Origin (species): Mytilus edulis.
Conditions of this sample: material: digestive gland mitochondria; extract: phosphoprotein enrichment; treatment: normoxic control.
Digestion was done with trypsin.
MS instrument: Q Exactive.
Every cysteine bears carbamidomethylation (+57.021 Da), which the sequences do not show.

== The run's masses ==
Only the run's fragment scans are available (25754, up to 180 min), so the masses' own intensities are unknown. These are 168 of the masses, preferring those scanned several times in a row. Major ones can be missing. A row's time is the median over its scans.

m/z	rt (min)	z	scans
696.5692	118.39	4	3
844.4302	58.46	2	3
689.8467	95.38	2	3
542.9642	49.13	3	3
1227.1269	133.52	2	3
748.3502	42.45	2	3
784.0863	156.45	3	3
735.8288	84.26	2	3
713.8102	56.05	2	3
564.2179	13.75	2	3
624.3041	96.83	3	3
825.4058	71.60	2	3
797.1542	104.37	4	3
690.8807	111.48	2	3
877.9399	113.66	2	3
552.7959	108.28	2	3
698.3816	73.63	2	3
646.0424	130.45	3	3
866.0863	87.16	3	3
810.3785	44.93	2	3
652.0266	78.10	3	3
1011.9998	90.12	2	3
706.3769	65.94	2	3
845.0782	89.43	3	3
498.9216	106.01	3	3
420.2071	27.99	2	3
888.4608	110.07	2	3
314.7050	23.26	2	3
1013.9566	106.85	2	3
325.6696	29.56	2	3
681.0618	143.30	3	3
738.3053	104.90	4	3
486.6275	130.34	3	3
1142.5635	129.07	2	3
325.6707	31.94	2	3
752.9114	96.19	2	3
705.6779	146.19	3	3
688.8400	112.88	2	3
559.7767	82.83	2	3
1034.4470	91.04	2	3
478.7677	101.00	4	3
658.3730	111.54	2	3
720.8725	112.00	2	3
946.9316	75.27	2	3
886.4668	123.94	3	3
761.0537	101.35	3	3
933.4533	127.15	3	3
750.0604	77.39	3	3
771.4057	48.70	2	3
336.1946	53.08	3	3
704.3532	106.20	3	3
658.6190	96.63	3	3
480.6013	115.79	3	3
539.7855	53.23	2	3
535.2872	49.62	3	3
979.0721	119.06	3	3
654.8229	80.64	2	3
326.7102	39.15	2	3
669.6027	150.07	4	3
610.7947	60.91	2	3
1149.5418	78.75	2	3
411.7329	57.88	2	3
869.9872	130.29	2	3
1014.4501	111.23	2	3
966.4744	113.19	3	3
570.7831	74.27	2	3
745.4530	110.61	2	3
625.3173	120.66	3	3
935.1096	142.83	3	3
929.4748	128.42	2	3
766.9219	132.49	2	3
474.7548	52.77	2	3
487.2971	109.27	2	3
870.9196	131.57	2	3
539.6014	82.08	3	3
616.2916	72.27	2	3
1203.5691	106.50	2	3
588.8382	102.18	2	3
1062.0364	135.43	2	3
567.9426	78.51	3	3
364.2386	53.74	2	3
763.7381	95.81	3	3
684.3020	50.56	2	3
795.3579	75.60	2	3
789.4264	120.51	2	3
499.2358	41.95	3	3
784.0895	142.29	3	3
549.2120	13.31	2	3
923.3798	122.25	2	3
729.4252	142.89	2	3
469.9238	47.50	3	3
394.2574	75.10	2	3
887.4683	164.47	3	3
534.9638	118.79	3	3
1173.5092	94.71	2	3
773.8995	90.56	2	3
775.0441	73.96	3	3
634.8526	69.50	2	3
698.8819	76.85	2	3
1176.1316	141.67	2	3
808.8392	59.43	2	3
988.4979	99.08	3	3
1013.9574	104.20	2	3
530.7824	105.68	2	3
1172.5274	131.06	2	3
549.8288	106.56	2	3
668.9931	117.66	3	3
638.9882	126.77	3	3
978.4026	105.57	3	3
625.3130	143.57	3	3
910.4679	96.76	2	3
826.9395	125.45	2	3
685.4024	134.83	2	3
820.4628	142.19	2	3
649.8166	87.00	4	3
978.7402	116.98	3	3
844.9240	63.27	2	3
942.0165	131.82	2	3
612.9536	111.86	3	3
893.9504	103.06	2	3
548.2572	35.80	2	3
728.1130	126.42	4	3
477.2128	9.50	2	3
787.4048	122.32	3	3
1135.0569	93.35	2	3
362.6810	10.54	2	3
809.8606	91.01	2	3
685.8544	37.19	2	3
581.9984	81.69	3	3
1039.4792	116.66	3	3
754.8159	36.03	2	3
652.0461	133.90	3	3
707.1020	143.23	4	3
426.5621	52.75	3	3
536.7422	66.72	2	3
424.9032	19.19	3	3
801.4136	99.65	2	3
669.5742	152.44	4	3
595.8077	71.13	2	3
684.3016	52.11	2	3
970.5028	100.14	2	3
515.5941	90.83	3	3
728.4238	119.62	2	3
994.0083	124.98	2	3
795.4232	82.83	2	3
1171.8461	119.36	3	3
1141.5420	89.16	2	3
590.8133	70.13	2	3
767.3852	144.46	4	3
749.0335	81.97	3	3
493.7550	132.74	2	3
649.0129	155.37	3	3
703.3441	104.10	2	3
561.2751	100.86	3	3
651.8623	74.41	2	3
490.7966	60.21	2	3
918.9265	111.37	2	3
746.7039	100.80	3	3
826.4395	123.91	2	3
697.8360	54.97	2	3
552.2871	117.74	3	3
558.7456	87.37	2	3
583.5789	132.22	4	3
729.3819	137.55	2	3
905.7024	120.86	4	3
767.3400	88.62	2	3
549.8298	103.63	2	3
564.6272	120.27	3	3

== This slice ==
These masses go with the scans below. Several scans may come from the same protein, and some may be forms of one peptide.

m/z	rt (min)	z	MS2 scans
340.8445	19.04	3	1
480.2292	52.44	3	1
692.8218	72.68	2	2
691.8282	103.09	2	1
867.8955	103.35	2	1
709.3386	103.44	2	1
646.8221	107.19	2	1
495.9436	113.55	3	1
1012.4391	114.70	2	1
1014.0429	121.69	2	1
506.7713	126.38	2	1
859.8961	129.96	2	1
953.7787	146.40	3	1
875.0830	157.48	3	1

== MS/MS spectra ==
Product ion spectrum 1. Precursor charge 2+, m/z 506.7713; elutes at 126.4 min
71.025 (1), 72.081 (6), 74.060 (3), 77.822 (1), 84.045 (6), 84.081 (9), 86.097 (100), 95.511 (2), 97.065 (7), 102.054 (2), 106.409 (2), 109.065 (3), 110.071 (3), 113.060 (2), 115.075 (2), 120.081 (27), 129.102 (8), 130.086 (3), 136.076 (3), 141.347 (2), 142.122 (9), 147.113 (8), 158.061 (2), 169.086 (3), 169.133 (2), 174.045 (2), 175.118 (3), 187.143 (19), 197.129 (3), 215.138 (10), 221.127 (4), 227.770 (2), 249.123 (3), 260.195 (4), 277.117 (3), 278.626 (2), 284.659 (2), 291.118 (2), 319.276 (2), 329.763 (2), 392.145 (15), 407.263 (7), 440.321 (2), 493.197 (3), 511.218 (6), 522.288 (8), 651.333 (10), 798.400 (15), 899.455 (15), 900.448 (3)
Ranking:
  ITFEDFLK	99%
From: Band 7 domain-containing protein (MEDL_38768, A0A8S3T469)
Peak identities:
- 74.06: immonium T
- 84.05: immonium E-H2O
- 84.08: immonium K-NH3
- 86.10: immonium L/I
- 102.05: immonium E
- 120.08: immonium F
- 129.10: y1-H2O
- 130.09: y1-NH3
- 147.11: y1
- 187.14: a2
- 197.13: b2-H2O
- 215.14: b2
- 221.13: TF-CO internal
- 249.12: TF internal
- 260.20: y2
- 277.12: FE internal
- 392.15: FED internal
- 407.26: y3
- 522.29: y4
- 651.33: y5
- 798.40: y6
- 899.46: y7

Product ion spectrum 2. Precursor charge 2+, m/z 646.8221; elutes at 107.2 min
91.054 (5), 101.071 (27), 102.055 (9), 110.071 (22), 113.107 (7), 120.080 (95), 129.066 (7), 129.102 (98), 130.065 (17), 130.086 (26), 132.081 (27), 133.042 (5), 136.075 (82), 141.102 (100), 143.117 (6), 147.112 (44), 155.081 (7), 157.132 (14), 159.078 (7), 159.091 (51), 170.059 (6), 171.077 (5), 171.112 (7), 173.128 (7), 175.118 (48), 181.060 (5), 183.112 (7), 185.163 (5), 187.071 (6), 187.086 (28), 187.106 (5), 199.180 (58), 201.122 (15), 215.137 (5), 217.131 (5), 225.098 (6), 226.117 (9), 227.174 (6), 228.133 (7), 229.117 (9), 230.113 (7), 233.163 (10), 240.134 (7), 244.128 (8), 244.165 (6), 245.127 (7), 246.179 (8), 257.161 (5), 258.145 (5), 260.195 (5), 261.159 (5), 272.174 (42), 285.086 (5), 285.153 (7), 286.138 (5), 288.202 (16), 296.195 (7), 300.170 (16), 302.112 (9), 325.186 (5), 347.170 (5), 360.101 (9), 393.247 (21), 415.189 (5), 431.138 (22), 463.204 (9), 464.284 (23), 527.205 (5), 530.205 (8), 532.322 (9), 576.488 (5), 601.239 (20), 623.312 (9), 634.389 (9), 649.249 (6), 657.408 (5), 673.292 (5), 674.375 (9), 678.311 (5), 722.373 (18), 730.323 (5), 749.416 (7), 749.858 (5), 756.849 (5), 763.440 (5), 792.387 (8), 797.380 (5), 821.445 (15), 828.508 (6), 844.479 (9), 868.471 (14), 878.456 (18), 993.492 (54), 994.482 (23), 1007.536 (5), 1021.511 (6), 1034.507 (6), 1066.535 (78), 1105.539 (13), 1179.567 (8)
Ranking:
  LWDEDAVAFVK	90%
From: BAIAP3 (MEDL_2765, A0A8S3PVJ2)
Peak identities:
- 102.06: immonium E
- 120.08: immonium F
- 129.10: y1-H2O
- 130.09: y1-NH3
- 147.11: y1
- 159.09: immonium W
- 246.18: y2
- 272.17: a2
- 286.14: DAV internal
- 300.17: b2
- 360.10: DED internal
- 393.25: y3
- 431.14: DEDA internal
- 464.28: y4
- 634.39: y6
- 749.42: y7
- 878.46: y8
- 993.49: y9
- 1179.57: y10

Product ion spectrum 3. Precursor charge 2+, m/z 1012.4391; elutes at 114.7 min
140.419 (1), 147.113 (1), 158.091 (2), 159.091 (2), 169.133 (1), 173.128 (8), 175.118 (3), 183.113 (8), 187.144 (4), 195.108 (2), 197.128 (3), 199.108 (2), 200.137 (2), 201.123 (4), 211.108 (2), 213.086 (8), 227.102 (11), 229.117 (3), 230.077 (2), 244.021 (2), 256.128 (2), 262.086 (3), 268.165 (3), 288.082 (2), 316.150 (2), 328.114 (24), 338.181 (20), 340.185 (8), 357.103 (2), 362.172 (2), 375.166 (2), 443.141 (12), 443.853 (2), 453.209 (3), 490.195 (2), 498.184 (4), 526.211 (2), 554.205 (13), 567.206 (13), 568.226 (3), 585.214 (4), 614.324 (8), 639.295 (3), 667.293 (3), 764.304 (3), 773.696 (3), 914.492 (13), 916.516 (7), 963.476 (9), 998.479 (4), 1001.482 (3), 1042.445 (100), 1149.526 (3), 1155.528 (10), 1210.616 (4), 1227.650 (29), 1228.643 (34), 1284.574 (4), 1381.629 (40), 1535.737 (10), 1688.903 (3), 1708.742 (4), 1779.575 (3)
Ranking:
  SLDPDDPEIPFTEDDYR	99%
From: Adk (MEDL_53731, A0A8S3U7C8)
Peak identities:
- 158.09: y1-NH3
- 173.13: a2
- 175.12: y1
- 183.11: b2-H2O
- 199.11: PE-CO internal
- 201.12: b2
- 213.09: DP internal
- 227.10: PE internal
- 229.12: LD internal
- 316.15: b3
- 328.11: DPD internal
- 338.18: y2
- 340.19: PEI internal
- 443.14: DPDD internal
- 453.21: y3
- 554.21: PDDPE internal
- 667.29: PDDPEI internal
- 1042.45: y8
- 1155.53: y9
- 1284.57: y10
- 1381.63: y11
- 1708.74: y14

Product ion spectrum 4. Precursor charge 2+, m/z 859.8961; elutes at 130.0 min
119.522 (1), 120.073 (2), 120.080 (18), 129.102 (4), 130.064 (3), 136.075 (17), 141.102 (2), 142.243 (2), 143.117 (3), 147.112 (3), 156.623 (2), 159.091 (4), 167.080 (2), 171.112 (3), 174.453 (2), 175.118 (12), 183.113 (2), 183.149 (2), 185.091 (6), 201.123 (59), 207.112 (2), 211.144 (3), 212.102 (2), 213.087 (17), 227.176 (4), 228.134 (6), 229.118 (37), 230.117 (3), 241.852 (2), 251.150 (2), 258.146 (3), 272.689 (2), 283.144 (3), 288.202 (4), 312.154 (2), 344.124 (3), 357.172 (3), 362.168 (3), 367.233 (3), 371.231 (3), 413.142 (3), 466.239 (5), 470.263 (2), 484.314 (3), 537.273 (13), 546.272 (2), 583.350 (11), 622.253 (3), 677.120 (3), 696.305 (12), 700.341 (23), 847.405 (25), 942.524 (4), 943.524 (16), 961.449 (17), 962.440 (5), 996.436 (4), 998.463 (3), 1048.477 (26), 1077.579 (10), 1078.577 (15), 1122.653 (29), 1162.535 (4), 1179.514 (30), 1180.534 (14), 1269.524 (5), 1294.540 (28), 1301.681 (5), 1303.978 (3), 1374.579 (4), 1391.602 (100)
Ranking:
  DLVPDMSNFYAQYR	99%
From: Succinate dehydrogenase [ubiquinone] iron-sulfur subunit, mitochondrial (MEDL_6091, A0A8S3QA39)
Peak identities:
- 120.08: immonium F
- 136.08: immonium Y
- 175.12: y1
- 185.09: PD-CO internal
- 201.12: a2
- 213.09: PD internal
- 229.12: b2
- 312.15: VPD internal
- 344.12: PDM internal
- 466.24: y3
- 537.27: y4
- 696.31: y11++
- 700.34: y5
- 847.41: y6
- 961.45: y7
- 1048.48: y8
- 1179.51: y9
- 1294.54: y10
- 1374.58: y11-NH3
- 1391.60: y11

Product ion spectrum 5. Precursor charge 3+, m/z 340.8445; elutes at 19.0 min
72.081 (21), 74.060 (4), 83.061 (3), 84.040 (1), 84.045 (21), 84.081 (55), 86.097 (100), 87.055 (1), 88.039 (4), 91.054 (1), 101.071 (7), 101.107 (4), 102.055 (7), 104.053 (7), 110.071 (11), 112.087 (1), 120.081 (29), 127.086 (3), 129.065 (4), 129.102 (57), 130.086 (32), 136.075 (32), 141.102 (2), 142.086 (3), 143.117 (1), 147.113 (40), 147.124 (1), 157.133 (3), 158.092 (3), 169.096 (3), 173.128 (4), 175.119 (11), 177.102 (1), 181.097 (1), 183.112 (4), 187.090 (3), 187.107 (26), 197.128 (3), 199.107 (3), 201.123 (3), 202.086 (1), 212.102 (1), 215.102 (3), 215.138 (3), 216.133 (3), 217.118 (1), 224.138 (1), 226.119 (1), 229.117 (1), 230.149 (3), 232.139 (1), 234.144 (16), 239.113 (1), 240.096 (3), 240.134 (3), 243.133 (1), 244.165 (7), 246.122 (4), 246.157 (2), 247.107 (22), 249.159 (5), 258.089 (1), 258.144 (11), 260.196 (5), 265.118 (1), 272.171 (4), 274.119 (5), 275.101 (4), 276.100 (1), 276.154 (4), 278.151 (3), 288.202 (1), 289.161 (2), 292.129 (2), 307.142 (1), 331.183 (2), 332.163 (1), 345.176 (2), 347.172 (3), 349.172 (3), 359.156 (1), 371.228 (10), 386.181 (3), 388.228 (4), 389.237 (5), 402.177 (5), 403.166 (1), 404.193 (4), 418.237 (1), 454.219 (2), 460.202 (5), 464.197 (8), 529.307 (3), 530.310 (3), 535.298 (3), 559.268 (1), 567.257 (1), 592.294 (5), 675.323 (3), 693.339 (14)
Ranking:
  LDVTKDDSK	99%
From: Adk (MEDL_53731, A0A8S3U7C8)
Peak identities:
- 72.08: immonium V
- 74.06: y1++
- 84.08: immonium K-NH3
- 86.10: immonium L/I
- 88.04: immonium D
- 101.11: immonium K
- 129.10: y1-H2O
- 130.09: y1-NH3
- 147.11: y1
- 201.12: a2
- 216.13: y2-H2O
- 217.12: y2-NH3
- 229.12: b2
- 234.14: y2
- 345.18: TKD internal
- 347.17: y6++
- 349.17: y3
- 359.16: KDD internal
- 454.22: y8++
- 460.20: TKDD internal
- 464.20: y4
- 592.29: y5
- 675.32: y6-H2O
- 693.34: y6

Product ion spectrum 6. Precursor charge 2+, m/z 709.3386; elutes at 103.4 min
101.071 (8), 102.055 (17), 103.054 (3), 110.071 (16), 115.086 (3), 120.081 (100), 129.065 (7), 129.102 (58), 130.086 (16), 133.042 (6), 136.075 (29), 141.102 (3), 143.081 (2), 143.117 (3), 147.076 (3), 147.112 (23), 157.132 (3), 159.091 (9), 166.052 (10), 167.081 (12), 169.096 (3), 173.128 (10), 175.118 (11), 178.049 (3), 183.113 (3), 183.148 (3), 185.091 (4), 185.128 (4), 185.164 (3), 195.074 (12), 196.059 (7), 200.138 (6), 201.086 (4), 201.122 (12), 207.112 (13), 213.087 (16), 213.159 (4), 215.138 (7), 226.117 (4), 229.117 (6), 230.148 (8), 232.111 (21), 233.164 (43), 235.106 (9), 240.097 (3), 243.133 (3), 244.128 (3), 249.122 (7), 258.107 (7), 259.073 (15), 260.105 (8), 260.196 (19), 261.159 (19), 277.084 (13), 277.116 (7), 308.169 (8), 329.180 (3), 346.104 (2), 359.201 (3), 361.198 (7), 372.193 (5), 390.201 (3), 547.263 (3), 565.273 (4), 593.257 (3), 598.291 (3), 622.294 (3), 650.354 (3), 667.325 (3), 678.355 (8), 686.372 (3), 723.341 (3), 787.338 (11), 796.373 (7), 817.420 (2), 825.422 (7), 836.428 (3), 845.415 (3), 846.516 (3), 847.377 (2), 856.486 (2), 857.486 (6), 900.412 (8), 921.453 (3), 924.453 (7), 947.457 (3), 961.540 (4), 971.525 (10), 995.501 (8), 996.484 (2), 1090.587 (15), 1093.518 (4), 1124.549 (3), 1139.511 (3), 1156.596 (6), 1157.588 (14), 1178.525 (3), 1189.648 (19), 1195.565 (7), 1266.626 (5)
Ranking:
  FLEQLGHLGQEM(ox)	95%
From: SCFD1 (MEDL_16854, A0A8S3R009)
Peak identities:
- 101.07: immonium Q
- 102.06: immonium E
- 110.07: immonium H
- 120.08: immonium F
- 166.05: y1
- 233.16: a2
- 261.16: b2
- 277.08: y2-H2O
- 308.17: LGH internal
- 372.19: b3-H2O
- 390.20: b3
- 593.26: y5
- 723.34: y7-CH4SO
- 787.34: y7
- 825.42: b7
- 836.43: y8-CH4SO
- 1093.52: y10-CH4SO
- 1139.51: y10-H2O

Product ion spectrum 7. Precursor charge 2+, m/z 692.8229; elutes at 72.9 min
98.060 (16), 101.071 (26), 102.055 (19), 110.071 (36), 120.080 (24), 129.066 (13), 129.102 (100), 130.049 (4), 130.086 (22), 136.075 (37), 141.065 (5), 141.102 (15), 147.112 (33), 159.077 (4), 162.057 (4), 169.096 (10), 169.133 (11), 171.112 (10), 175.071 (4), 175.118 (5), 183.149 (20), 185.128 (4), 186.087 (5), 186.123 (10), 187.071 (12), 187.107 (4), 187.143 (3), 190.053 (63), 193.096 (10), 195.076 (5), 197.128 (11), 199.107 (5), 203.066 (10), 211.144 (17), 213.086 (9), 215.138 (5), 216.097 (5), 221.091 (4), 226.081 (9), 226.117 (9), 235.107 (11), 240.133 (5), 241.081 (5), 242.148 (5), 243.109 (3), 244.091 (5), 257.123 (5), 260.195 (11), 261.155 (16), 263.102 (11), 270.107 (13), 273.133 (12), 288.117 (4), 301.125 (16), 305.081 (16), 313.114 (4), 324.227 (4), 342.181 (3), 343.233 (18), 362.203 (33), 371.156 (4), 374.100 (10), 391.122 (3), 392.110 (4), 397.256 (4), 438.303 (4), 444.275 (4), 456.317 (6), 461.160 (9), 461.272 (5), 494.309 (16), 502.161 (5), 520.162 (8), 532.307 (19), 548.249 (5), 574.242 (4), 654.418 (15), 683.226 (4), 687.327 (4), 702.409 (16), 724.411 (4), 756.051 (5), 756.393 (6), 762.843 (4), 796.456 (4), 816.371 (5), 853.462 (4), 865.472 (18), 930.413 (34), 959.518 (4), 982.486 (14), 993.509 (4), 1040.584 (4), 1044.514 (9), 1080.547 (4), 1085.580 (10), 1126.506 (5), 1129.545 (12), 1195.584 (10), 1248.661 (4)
Ranking:
  (ac)-M(ox)DSQYGIAVTNK	99%
From: SERBP1 (MEDL_66339, A0A8S3VMA5)
Peak identities:
- 101.07: immonium Q
- 129.10: y1-H2O
- 130.09: y1-NH3
- 136.08: immonium Y
- 147.11: y1
- 162.06: a1
- 190.05: b1
- 241.08: b2-CH4SO
- 242.15: GIA internal
- 261.16: y2
- 305.08: b2
- 362.20: y3
- 374.10: b3-H2O
- 392.11: b3
- 461.27: y4
- 502.16: b4-H2O
- 520.16: b4
- 532.31: y5
- 683.23: b5
- 702.41: y7
- 865.47: y8
- 1080.55: y10
- 1195.58: y11

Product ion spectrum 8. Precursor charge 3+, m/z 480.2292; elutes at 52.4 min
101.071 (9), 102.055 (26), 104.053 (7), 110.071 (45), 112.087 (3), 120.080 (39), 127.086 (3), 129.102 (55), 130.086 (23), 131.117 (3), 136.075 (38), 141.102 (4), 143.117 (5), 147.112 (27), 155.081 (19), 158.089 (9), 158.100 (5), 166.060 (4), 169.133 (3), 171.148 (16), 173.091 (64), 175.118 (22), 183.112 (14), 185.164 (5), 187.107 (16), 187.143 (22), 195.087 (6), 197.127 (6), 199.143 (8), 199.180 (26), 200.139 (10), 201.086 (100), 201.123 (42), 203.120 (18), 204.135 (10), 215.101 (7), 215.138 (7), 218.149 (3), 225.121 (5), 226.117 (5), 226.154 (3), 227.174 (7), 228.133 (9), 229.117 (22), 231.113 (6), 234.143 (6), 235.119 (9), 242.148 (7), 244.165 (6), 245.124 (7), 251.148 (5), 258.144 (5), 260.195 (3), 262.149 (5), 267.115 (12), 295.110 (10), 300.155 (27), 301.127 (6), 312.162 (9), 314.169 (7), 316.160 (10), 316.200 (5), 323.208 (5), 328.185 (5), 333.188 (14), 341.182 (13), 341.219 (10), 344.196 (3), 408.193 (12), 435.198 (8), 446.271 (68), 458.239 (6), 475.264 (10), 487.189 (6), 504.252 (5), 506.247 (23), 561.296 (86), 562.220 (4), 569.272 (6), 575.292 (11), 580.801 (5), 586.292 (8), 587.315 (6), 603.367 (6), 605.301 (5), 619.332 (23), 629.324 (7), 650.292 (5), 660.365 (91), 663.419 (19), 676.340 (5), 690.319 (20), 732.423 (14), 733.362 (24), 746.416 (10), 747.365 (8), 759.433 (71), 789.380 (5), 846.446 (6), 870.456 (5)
Ranking:
  M(ox)FINQVDAYHGK	85%
  anything else	15%
From: Adk (MEDL_53731, A0A8S3U7C8)
Peak identities:
- 101.07: immonium Q
- 104.05: immonium M
- 110.07: immonium H
- 120.08: immonium F
- 129.10: y1-H2O
- 130.09: y1-NH3
- 136.08: immonium Y
- 147.11: y1
- 187.11: y2-NH3
- 204.14: y2
- 231.11: b2-CH4SO
- 267.12: a2
- 295.11: b2
- 344.20: b3-CH4SO
- 408.19: b3
- 458.24: b4-CH4SO
- 504.25: y4
- 575.29: y5
- 586.29: b5-CH4SO
- 650.29: b5
- 690.32: y6
- 789.38: y7

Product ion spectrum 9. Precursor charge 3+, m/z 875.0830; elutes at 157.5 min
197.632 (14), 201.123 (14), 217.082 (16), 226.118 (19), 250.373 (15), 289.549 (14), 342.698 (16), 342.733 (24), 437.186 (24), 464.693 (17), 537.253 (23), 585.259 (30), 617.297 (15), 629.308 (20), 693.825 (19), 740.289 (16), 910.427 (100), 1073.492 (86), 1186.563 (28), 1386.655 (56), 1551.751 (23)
Ranking:
  TRPDDPLDYLAEYLFQNNPQVD	90%
From: Adk (MEDL_53731, A0A8S3U7C8)
Peak identities:
- 226.12: PQ internal
- 537.25: b9++
- 585.26: b5
- 629.31: b11++
- 693.83: b12++
- 910.43: b8
- 1073.49: b9
- 1186.56: b10
- 1386.66: b12

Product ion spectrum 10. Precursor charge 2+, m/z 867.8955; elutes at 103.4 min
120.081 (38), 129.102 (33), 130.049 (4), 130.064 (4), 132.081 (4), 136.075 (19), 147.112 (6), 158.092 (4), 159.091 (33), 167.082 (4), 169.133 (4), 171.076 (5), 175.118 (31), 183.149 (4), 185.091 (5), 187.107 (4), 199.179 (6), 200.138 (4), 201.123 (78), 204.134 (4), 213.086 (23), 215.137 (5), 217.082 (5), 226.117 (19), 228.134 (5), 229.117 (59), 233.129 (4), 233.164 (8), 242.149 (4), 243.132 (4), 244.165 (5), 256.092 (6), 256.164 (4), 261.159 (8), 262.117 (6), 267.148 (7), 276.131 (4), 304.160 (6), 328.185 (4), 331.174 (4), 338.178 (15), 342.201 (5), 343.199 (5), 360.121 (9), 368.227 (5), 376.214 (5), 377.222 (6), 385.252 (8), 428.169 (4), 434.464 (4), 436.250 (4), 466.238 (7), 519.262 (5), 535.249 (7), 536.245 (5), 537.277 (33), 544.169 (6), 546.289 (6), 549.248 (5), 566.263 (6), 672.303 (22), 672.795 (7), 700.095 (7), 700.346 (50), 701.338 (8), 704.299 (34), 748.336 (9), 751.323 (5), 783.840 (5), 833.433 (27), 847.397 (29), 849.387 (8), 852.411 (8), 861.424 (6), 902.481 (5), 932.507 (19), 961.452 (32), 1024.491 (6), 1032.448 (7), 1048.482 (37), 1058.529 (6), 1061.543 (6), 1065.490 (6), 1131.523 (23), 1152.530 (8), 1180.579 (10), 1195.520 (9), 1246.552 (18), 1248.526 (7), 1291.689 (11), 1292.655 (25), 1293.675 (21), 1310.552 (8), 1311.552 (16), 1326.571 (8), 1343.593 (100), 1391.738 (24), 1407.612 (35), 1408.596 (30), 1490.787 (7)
Relative to scan 4, this peptide measures about 16.00 Da heavier. The peaks in common include scan 4's b2, y1, y3, y4, y5, y6, y7 and y8. Shifted by that mass, divided by the ion's charge: scan 4's y9 to 1195.52, y10 to 1310.55, y11 to 1407.61, y11++ to 704.30.
Ranking:
  DLVPDM(ox)SNFYAQYR	99%
From: Succinate dehydrogenase [ubiquinone] iron-sulfur subunit, mitochondrial (MEDL_6091, A0A8S3QA39)
Peak identities:
- 120.08: immonium F
- 136.08: immonium Y
- 158.09: y1-NH3
- 175.12: y1
- 201.12: a2
- 229.12: b2
- 328.19: b3
- 338.18: y2
- 360.12: PDM(ox) internal
- 466.24: y3
- 519.26: y4-H2O
- 537.28: y4
- 672.30: y11-CH4SO++
- 700.35: y5
- 704.30: y11++
- 847.40: y6
- 961.45: y7
- 1048.48: y8
- 1131.52: y9-CH4SO
- 1195.52: y9
- 1246.55: y10-CH4SO
- 1310.55: y10
- 1343.59: y11-CH4SO
- 1407.61: y11

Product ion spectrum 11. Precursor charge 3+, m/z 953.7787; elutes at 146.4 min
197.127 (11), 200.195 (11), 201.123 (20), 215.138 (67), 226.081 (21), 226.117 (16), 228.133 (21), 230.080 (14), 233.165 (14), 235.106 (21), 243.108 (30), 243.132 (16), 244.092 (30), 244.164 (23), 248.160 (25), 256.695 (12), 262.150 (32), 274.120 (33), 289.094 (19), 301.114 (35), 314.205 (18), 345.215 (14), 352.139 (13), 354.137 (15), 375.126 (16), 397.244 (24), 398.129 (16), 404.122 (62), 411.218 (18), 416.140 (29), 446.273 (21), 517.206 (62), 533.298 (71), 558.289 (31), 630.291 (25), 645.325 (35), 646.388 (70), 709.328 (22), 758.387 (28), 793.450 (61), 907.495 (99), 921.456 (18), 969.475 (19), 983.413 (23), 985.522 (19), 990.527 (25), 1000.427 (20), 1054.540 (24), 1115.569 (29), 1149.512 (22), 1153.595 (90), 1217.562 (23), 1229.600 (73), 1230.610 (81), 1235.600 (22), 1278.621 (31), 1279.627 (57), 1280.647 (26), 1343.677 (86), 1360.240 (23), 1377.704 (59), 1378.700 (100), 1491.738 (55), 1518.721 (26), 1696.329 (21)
Ranking:
  ICQDIQNQLYDSYYM(ox)NFISAISR selected as M+1	85%
  anything else	15%
From: SCFD1 (MEDL_16854, A0A8S3R009)
Peak identities:
- 262.15: y2
- 274.12: b2
- 404.12: CQD internal
- 446.27: y4
- 517.21: b4
- 533.30: y5
- 630.29: b5
- 646.39: y6
- 793.45: y7
- 907.50: y8
- 983.41: b8-NH3
- 990.53: y9-CH4SO
- 1054.54: y9
- 1153.60: y10-CH4SO
- 1518.72: y13-CH4SO

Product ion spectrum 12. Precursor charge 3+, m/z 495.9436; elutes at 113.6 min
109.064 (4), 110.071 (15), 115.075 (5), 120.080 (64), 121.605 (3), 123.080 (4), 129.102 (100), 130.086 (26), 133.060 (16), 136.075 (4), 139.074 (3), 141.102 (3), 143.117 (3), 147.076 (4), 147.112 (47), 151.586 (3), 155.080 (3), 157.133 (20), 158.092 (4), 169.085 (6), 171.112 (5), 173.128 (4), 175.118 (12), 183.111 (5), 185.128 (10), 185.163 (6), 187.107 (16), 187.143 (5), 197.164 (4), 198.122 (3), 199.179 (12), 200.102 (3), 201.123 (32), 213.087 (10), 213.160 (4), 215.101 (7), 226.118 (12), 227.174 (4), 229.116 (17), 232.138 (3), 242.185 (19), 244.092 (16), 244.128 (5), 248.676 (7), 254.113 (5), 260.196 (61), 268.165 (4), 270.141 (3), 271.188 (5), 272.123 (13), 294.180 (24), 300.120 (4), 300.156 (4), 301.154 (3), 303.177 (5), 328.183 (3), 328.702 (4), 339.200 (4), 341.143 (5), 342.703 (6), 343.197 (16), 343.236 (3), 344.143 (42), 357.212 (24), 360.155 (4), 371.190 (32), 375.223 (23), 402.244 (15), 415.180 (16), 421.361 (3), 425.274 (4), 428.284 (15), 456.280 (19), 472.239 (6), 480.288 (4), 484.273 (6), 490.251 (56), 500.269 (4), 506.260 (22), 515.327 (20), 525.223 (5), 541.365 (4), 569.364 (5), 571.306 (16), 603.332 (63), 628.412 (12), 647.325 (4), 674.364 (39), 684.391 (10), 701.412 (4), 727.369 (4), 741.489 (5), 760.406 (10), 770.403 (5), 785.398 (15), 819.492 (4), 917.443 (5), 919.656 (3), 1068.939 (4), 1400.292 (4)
Ranking:
  IKDVIDQAIDDLK	99%
From: Adk (MEDL_53731, A0A8S3U7C8)
Peak identities:
- 129.10: y1-H2O
- 130.09: y1-NH3
- 147.11: y1
- 242.19: b2
- 260.20: y2
- 300.16: AID internal
- 328.18: DVI internal
- 339.20: b3-H2O
- 342.70: b6++
- 343.20: KDV internal
- 344.14: IDD internal
- 357.21: b3
- 375.22: y3
- 415.18: AIDD internal
- 428.28: a4
- 456.28: b4
- 472.24: y4-H2O
- 490.25: y4
- 541.37: a5
- 569.36: b5
- 603.33: y5
- 674.36: y6
- 684.39: b6
- 785.40: y7-NH3

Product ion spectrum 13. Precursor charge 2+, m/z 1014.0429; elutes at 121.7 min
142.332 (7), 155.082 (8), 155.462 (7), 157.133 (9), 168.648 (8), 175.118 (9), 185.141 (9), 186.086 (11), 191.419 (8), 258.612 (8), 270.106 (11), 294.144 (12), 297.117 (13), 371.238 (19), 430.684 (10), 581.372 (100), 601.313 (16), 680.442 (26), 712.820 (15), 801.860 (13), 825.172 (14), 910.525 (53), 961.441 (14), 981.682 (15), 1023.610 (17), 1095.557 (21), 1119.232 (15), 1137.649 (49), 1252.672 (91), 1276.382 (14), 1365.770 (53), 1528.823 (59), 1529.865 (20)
Ranking:
  LAEGQYLDNLTEVPLPVR	99%
From: Anion exchange protein (MEDL_8219, A0A8S3Q8I7)
Peak identities:
- 157.13: a2
- 175.12: y1
- 186.09: GQ internal
- 371.24: y3
- 581.37: y5
- 680.44: y6
- 910.53: y8
- 1023.61: y9
- 1137.65: y10
- 1252.67: y11
- 1365.77: y12
- 1528.82: y13

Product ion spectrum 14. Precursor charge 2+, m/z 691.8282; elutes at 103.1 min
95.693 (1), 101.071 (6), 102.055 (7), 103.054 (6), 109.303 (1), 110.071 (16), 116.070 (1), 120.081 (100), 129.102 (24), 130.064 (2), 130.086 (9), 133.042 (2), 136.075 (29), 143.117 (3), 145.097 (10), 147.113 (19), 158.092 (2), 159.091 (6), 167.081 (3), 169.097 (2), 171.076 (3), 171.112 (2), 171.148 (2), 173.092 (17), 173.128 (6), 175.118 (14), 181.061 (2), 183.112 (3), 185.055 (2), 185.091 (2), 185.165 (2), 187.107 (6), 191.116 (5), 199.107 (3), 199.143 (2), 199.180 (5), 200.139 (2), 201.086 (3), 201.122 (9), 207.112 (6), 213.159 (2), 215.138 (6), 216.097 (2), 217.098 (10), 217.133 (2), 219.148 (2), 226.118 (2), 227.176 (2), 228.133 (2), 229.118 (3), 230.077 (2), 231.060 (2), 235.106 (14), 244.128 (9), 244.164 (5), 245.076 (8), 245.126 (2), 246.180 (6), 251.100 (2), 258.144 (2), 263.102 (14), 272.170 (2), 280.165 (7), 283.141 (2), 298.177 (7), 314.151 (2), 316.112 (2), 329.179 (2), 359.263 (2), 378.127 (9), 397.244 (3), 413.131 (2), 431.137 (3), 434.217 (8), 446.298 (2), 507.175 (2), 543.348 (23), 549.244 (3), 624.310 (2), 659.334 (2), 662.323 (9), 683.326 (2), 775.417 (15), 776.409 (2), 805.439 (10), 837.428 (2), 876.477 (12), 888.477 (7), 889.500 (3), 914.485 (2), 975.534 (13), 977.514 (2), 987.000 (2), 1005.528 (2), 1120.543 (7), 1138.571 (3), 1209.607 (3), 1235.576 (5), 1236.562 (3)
Ranking:
  FDDEADFPSLVK	99%
From: SERBP1 (MEDL_66339, A0A8S3VMA5)
Peak identities:
- 102.06: immonium E
- 120.08: immonium F
- 129.10: y1-H2O
- 130.09: y1-NH3
- 147.11: y1
- 235.11: a2
- 246.18: y2
- 263.10: b2
- 280.17: PSL-H2O internal
- 298.18: PSL internal
- 316.11: DEA internal
- 359.26: y3
- 378.13: b3
- 397.24: PSLV internal
- 431.14: DDEA internal
- 446.30: y4
- 507.18: b4
- 543.35: y5
- 683.33: precursor-NH3++
- 805.44: y7
- 876.48: y8
- 1005.53: y9
- 1120.54: y10
- 1235.58: y11
- 1236.56: b11

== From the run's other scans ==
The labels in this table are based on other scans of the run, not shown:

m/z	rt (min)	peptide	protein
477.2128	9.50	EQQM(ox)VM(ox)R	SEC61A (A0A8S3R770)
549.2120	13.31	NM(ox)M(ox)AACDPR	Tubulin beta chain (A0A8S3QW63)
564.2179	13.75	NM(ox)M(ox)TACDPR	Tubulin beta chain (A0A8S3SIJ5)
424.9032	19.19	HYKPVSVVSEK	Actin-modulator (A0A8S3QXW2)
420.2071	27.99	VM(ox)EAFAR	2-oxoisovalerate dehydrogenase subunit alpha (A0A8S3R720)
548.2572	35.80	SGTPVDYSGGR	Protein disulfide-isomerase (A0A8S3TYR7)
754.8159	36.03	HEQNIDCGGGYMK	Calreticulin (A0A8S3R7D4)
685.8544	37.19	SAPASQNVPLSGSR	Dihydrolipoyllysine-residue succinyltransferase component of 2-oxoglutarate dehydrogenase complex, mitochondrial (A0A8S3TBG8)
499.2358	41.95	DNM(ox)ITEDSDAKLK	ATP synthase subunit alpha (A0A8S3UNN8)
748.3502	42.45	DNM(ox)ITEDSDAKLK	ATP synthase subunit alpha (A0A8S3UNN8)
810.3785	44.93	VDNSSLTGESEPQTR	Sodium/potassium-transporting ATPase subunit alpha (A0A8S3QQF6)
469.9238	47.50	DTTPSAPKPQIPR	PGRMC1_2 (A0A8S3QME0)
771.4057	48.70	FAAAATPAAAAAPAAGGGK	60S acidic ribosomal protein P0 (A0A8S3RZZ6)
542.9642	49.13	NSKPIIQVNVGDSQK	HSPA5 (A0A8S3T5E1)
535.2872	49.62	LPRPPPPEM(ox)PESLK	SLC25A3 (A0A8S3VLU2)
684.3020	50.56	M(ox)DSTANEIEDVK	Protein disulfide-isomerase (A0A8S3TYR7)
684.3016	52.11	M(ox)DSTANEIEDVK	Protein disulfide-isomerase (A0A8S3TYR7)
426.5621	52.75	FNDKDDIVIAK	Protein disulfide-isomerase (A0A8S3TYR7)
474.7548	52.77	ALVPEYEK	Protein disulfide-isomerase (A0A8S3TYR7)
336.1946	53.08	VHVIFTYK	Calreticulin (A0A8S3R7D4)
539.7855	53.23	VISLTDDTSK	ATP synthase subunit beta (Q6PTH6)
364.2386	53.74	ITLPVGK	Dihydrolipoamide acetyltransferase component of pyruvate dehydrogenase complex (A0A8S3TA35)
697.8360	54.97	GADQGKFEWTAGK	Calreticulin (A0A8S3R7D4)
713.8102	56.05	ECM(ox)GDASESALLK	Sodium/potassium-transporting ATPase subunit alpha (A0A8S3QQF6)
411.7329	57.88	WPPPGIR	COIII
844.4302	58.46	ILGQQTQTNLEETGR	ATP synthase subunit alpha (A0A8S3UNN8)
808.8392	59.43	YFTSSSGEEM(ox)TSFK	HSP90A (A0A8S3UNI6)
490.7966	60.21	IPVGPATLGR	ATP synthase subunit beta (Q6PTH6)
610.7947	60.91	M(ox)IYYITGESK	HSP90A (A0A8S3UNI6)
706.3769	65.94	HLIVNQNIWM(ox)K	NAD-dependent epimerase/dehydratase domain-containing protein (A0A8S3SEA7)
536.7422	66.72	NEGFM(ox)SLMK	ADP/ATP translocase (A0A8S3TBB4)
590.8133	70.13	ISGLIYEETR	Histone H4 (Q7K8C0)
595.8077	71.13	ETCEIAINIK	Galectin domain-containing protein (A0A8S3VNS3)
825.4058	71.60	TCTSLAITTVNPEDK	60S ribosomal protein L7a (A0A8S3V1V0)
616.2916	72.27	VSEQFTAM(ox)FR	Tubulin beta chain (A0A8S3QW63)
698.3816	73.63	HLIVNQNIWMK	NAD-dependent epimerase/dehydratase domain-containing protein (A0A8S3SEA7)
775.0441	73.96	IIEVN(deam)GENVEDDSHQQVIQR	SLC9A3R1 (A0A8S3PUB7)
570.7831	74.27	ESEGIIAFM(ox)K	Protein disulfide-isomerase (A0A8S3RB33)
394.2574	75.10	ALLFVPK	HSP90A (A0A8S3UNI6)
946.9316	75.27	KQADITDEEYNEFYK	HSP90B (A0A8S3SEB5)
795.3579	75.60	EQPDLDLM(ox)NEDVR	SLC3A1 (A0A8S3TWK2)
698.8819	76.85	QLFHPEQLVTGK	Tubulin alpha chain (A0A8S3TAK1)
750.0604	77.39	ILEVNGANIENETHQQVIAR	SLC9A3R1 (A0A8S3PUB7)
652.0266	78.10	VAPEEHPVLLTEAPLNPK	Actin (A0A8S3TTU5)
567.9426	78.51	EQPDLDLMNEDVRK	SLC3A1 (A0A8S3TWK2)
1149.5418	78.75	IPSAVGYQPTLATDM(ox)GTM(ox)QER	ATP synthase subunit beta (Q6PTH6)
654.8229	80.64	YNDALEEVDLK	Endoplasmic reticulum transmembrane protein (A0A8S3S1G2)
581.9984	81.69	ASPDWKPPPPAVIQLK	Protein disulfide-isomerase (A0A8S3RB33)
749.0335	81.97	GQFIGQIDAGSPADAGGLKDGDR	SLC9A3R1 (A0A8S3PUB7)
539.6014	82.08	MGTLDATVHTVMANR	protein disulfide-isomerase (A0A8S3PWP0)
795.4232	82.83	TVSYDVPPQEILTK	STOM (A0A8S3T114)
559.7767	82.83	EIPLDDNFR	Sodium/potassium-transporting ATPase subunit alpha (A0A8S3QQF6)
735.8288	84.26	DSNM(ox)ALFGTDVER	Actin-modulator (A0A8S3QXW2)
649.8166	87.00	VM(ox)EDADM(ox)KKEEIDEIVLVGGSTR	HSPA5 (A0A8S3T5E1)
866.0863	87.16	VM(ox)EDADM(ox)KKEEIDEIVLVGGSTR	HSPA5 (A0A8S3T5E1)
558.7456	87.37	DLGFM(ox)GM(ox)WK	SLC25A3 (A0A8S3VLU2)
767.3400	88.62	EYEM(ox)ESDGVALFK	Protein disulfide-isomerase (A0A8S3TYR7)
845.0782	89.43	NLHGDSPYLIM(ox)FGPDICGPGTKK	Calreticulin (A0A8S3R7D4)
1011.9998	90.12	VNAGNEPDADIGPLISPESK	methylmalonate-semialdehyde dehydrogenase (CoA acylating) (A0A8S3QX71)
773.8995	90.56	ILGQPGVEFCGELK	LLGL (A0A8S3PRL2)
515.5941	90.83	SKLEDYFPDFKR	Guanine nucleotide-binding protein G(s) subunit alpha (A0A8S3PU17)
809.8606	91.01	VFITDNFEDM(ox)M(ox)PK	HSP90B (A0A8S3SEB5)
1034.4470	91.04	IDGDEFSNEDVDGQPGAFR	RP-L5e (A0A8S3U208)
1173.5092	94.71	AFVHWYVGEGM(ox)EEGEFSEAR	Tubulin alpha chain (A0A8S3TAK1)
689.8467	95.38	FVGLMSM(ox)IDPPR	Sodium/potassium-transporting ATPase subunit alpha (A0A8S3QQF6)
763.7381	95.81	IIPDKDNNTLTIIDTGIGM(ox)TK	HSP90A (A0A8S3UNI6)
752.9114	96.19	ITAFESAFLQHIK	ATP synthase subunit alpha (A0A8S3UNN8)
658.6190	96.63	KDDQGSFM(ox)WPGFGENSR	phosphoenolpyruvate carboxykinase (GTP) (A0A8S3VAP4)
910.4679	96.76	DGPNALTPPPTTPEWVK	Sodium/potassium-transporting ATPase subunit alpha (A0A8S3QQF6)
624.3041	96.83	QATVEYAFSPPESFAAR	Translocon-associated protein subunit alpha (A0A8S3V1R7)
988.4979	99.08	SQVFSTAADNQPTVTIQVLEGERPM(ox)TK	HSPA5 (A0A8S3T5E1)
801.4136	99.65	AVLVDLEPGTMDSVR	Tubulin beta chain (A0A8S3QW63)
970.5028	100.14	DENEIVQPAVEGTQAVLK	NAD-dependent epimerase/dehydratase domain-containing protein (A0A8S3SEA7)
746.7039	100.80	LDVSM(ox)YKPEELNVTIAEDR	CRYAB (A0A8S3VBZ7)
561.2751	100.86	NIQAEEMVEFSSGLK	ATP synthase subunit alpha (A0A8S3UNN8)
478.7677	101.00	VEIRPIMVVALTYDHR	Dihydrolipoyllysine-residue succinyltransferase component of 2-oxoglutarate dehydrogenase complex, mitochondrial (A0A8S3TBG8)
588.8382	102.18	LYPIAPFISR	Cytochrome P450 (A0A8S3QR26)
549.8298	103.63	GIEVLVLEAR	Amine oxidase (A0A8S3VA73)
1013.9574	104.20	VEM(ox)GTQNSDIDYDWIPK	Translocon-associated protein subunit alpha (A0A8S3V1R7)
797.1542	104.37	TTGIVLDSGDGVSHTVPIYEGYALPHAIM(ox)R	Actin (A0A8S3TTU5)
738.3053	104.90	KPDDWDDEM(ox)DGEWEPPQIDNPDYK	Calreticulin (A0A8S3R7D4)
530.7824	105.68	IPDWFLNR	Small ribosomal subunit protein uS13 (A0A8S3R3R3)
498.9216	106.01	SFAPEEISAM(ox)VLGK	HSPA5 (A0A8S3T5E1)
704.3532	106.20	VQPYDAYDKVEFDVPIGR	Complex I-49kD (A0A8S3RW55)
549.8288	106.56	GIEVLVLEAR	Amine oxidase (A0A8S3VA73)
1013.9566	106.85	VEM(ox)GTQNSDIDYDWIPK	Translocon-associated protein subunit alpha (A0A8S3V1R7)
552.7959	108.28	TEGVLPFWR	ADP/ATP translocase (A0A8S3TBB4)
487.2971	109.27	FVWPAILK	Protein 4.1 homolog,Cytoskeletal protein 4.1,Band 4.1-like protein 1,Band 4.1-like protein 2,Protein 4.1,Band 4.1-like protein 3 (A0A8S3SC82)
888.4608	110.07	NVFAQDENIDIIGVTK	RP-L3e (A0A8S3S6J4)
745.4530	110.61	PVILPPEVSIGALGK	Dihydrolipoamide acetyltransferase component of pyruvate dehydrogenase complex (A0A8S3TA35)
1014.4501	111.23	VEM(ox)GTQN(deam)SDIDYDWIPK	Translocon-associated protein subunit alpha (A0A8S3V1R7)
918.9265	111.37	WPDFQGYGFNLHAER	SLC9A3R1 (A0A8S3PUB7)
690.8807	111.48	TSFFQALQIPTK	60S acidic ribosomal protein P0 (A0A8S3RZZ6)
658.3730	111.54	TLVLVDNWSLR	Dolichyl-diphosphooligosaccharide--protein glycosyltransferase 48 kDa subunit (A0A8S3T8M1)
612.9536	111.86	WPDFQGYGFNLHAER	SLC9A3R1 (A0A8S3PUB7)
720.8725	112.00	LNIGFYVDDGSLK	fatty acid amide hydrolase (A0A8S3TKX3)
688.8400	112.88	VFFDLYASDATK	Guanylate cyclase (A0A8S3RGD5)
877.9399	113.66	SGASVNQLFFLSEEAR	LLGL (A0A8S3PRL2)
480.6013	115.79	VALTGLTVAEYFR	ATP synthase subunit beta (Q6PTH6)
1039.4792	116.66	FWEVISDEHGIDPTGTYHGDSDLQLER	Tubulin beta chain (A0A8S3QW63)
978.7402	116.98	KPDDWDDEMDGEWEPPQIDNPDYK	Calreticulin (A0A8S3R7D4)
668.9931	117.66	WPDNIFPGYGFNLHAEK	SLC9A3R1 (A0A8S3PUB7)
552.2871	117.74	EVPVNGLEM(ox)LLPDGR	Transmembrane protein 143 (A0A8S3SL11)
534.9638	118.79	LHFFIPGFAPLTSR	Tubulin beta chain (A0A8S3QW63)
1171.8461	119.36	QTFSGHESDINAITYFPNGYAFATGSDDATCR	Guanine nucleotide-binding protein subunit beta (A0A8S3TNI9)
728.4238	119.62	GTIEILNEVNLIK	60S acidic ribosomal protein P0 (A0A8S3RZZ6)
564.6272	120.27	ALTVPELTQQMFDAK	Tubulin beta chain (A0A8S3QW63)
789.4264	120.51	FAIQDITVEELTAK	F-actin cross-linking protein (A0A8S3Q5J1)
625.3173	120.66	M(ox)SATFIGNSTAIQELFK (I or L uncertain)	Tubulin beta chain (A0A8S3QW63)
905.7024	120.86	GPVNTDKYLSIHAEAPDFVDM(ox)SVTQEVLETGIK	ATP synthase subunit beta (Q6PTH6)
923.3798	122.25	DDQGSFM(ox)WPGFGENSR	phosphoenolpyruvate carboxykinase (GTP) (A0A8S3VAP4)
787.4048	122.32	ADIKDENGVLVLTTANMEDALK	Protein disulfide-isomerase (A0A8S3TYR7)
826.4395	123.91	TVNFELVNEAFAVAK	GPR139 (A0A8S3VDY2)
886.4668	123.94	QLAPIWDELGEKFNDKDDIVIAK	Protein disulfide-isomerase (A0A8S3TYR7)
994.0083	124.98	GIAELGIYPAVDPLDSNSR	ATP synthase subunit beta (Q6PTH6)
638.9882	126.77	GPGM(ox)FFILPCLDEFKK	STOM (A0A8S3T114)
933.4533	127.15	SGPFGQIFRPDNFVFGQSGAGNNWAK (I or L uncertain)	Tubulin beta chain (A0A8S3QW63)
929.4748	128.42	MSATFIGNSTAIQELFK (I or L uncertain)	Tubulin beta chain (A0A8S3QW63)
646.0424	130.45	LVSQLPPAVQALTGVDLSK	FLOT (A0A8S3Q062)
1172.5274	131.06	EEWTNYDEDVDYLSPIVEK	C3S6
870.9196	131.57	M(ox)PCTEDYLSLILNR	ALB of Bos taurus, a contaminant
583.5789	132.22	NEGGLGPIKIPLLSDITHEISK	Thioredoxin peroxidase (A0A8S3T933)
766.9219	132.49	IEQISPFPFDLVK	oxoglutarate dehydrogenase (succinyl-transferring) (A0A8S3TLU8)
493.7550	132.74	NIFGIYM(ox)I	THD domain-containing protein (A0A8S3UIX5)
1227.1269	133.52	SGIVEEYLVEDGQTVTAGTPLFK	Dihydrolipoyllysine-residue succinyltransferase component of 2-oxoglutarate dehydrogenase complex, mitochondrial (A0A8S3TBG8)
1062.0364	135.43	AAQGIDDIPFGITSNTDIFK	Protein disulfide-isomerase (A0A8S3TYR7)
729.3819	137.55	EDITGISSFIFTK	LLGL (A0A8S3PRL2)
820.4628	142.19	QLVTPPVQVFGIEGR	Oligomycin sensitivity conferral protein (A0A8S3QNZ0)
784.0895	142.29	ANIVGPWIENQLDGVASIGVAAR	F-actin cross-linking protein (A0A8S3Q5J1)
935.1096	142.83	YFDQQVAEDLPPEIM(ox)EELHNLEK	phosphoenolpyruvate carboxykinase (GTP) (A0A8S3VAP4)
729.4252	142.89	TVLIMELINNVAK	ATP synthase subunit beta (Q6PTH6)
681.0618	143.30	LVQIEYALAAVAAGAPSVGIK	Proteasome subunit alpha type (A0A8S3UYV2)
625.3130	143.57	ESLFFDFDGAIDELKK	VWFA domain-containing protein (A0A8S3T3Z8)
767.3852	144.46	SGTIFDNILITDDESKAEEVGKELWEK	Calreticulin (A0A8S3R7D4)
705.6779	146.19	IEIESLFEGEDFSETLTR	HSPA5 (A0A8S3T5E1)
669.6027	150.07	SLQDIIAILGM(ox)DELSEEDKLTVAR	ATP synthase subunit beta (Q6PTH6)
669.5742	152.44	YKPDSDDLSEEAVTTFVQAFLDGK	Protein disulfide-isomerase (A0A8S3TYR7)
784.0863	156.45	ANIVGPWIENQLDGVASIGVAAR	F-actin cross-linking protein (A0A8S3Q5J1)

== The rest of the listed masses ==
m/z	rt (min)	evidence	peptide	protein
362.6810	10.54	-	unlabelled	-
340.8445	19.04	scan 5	LDVTKDDSK	Adk (A0A8S3U7C8)
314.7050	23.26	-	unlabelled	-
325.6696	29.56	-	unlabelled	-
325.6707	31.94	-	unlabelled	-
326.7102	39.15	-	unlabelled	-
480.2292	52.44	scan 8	M(ox)FINQVDAYHGK	Adk (A0A8S3U7C8)
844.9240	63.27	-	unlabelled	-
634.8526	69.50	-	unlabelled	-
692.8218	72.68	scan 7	(ac)-M(ox)DSQYGIAVTNK	SERBP1 (A0A8S3VMA5)
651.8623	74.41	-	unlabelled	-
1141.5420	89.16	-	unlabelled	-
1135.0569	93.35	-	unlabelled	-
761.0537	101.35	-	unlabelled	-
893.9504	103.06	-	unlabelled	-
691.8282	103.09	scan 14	FDDEADFPSLVK	SERBP1 (A0A8S3VMA5)
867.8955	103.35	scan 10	DLVPDM(ox)SNFYAQYR	Succinate dehydrogenase [ubiquinone] iron-sulfur subunit, mitochondrial (A0A8S3QA39)
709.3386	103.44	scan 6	FLEQLGHLGQEM(ox)	SCFD1 (A0A8S3R009)
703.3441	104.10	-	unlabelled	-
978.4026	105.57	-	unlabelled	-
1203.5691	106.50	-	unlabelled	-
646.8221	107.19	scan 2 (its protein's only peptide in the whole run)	LWDEDAVAFVK	BAIAP3 (A0A8S3PVJ2) (rests on one peptide)
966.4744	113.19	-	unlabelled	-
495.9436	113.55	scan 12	IKDVIDQAIDDLK	Adk (A0A8S3U7C8)
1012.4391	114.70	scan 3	SLDPDDPEIPFTEDDYR	Adk (A0A8S3U7C8)
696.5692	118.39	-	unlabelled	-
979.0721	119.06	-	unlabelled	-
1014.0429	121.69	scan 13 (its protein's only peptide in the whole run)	LAEGQYLDNLTEVPLPVR	Anion exchange protein (A0A8S3Q8I7) (rests on one peptide)
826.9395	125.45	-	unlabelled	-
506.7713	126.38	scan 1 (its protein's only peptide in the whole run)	ITFEDFLK	Band 7 domain-containing protein (A0A8S3T469) (rests on one peptide)
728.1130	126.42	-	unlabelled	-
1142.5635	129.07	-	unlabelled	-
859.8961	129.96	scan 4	DLVPDMSNFYAQYR	Succinate dehydrogenase [ubiquinone] iron-sulfur subunit, mitochondrial (A0A8S3QA39)
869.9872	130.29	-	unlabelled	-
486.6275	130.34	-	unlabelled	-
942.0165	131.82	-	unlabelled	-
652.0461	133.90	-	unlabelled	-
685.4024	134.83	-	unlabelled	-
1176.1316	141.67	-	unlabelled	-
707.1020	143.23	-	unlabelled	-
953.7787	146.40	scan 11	ICQDIQNQLYDSYYM(ox)NFISAISR selected as M+1	SCFD1 (A0A8S3R009)
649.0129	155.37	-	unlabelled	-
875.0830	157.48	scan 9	TRPDDPLDYLAEYLFQNNPQVD	Adk (A0A8S3U7C8)
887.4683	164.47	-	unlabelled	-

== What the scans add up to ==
- Scans 3, 5, 8, 9 and 12: 5 peptides of Adk (MEDL_53731, A0A8S3U7C8). These scans cover residues 15-26, 153-169, 388-400, 573-581 and 691-712 of its 712 residues.
- Scans 6 and 11: 2 peptides of SCFD1 (MEDL_16854, A0A8S3R009). These scans cover residues 91-113 and 623-634 of its 634 residues.
- Scans 7 and 14: 2 peptides of SERBP1 (MEDL_66339, A0A8S3VMA5). These scans cover residues 1-12 and 336-347 of its 350 residues.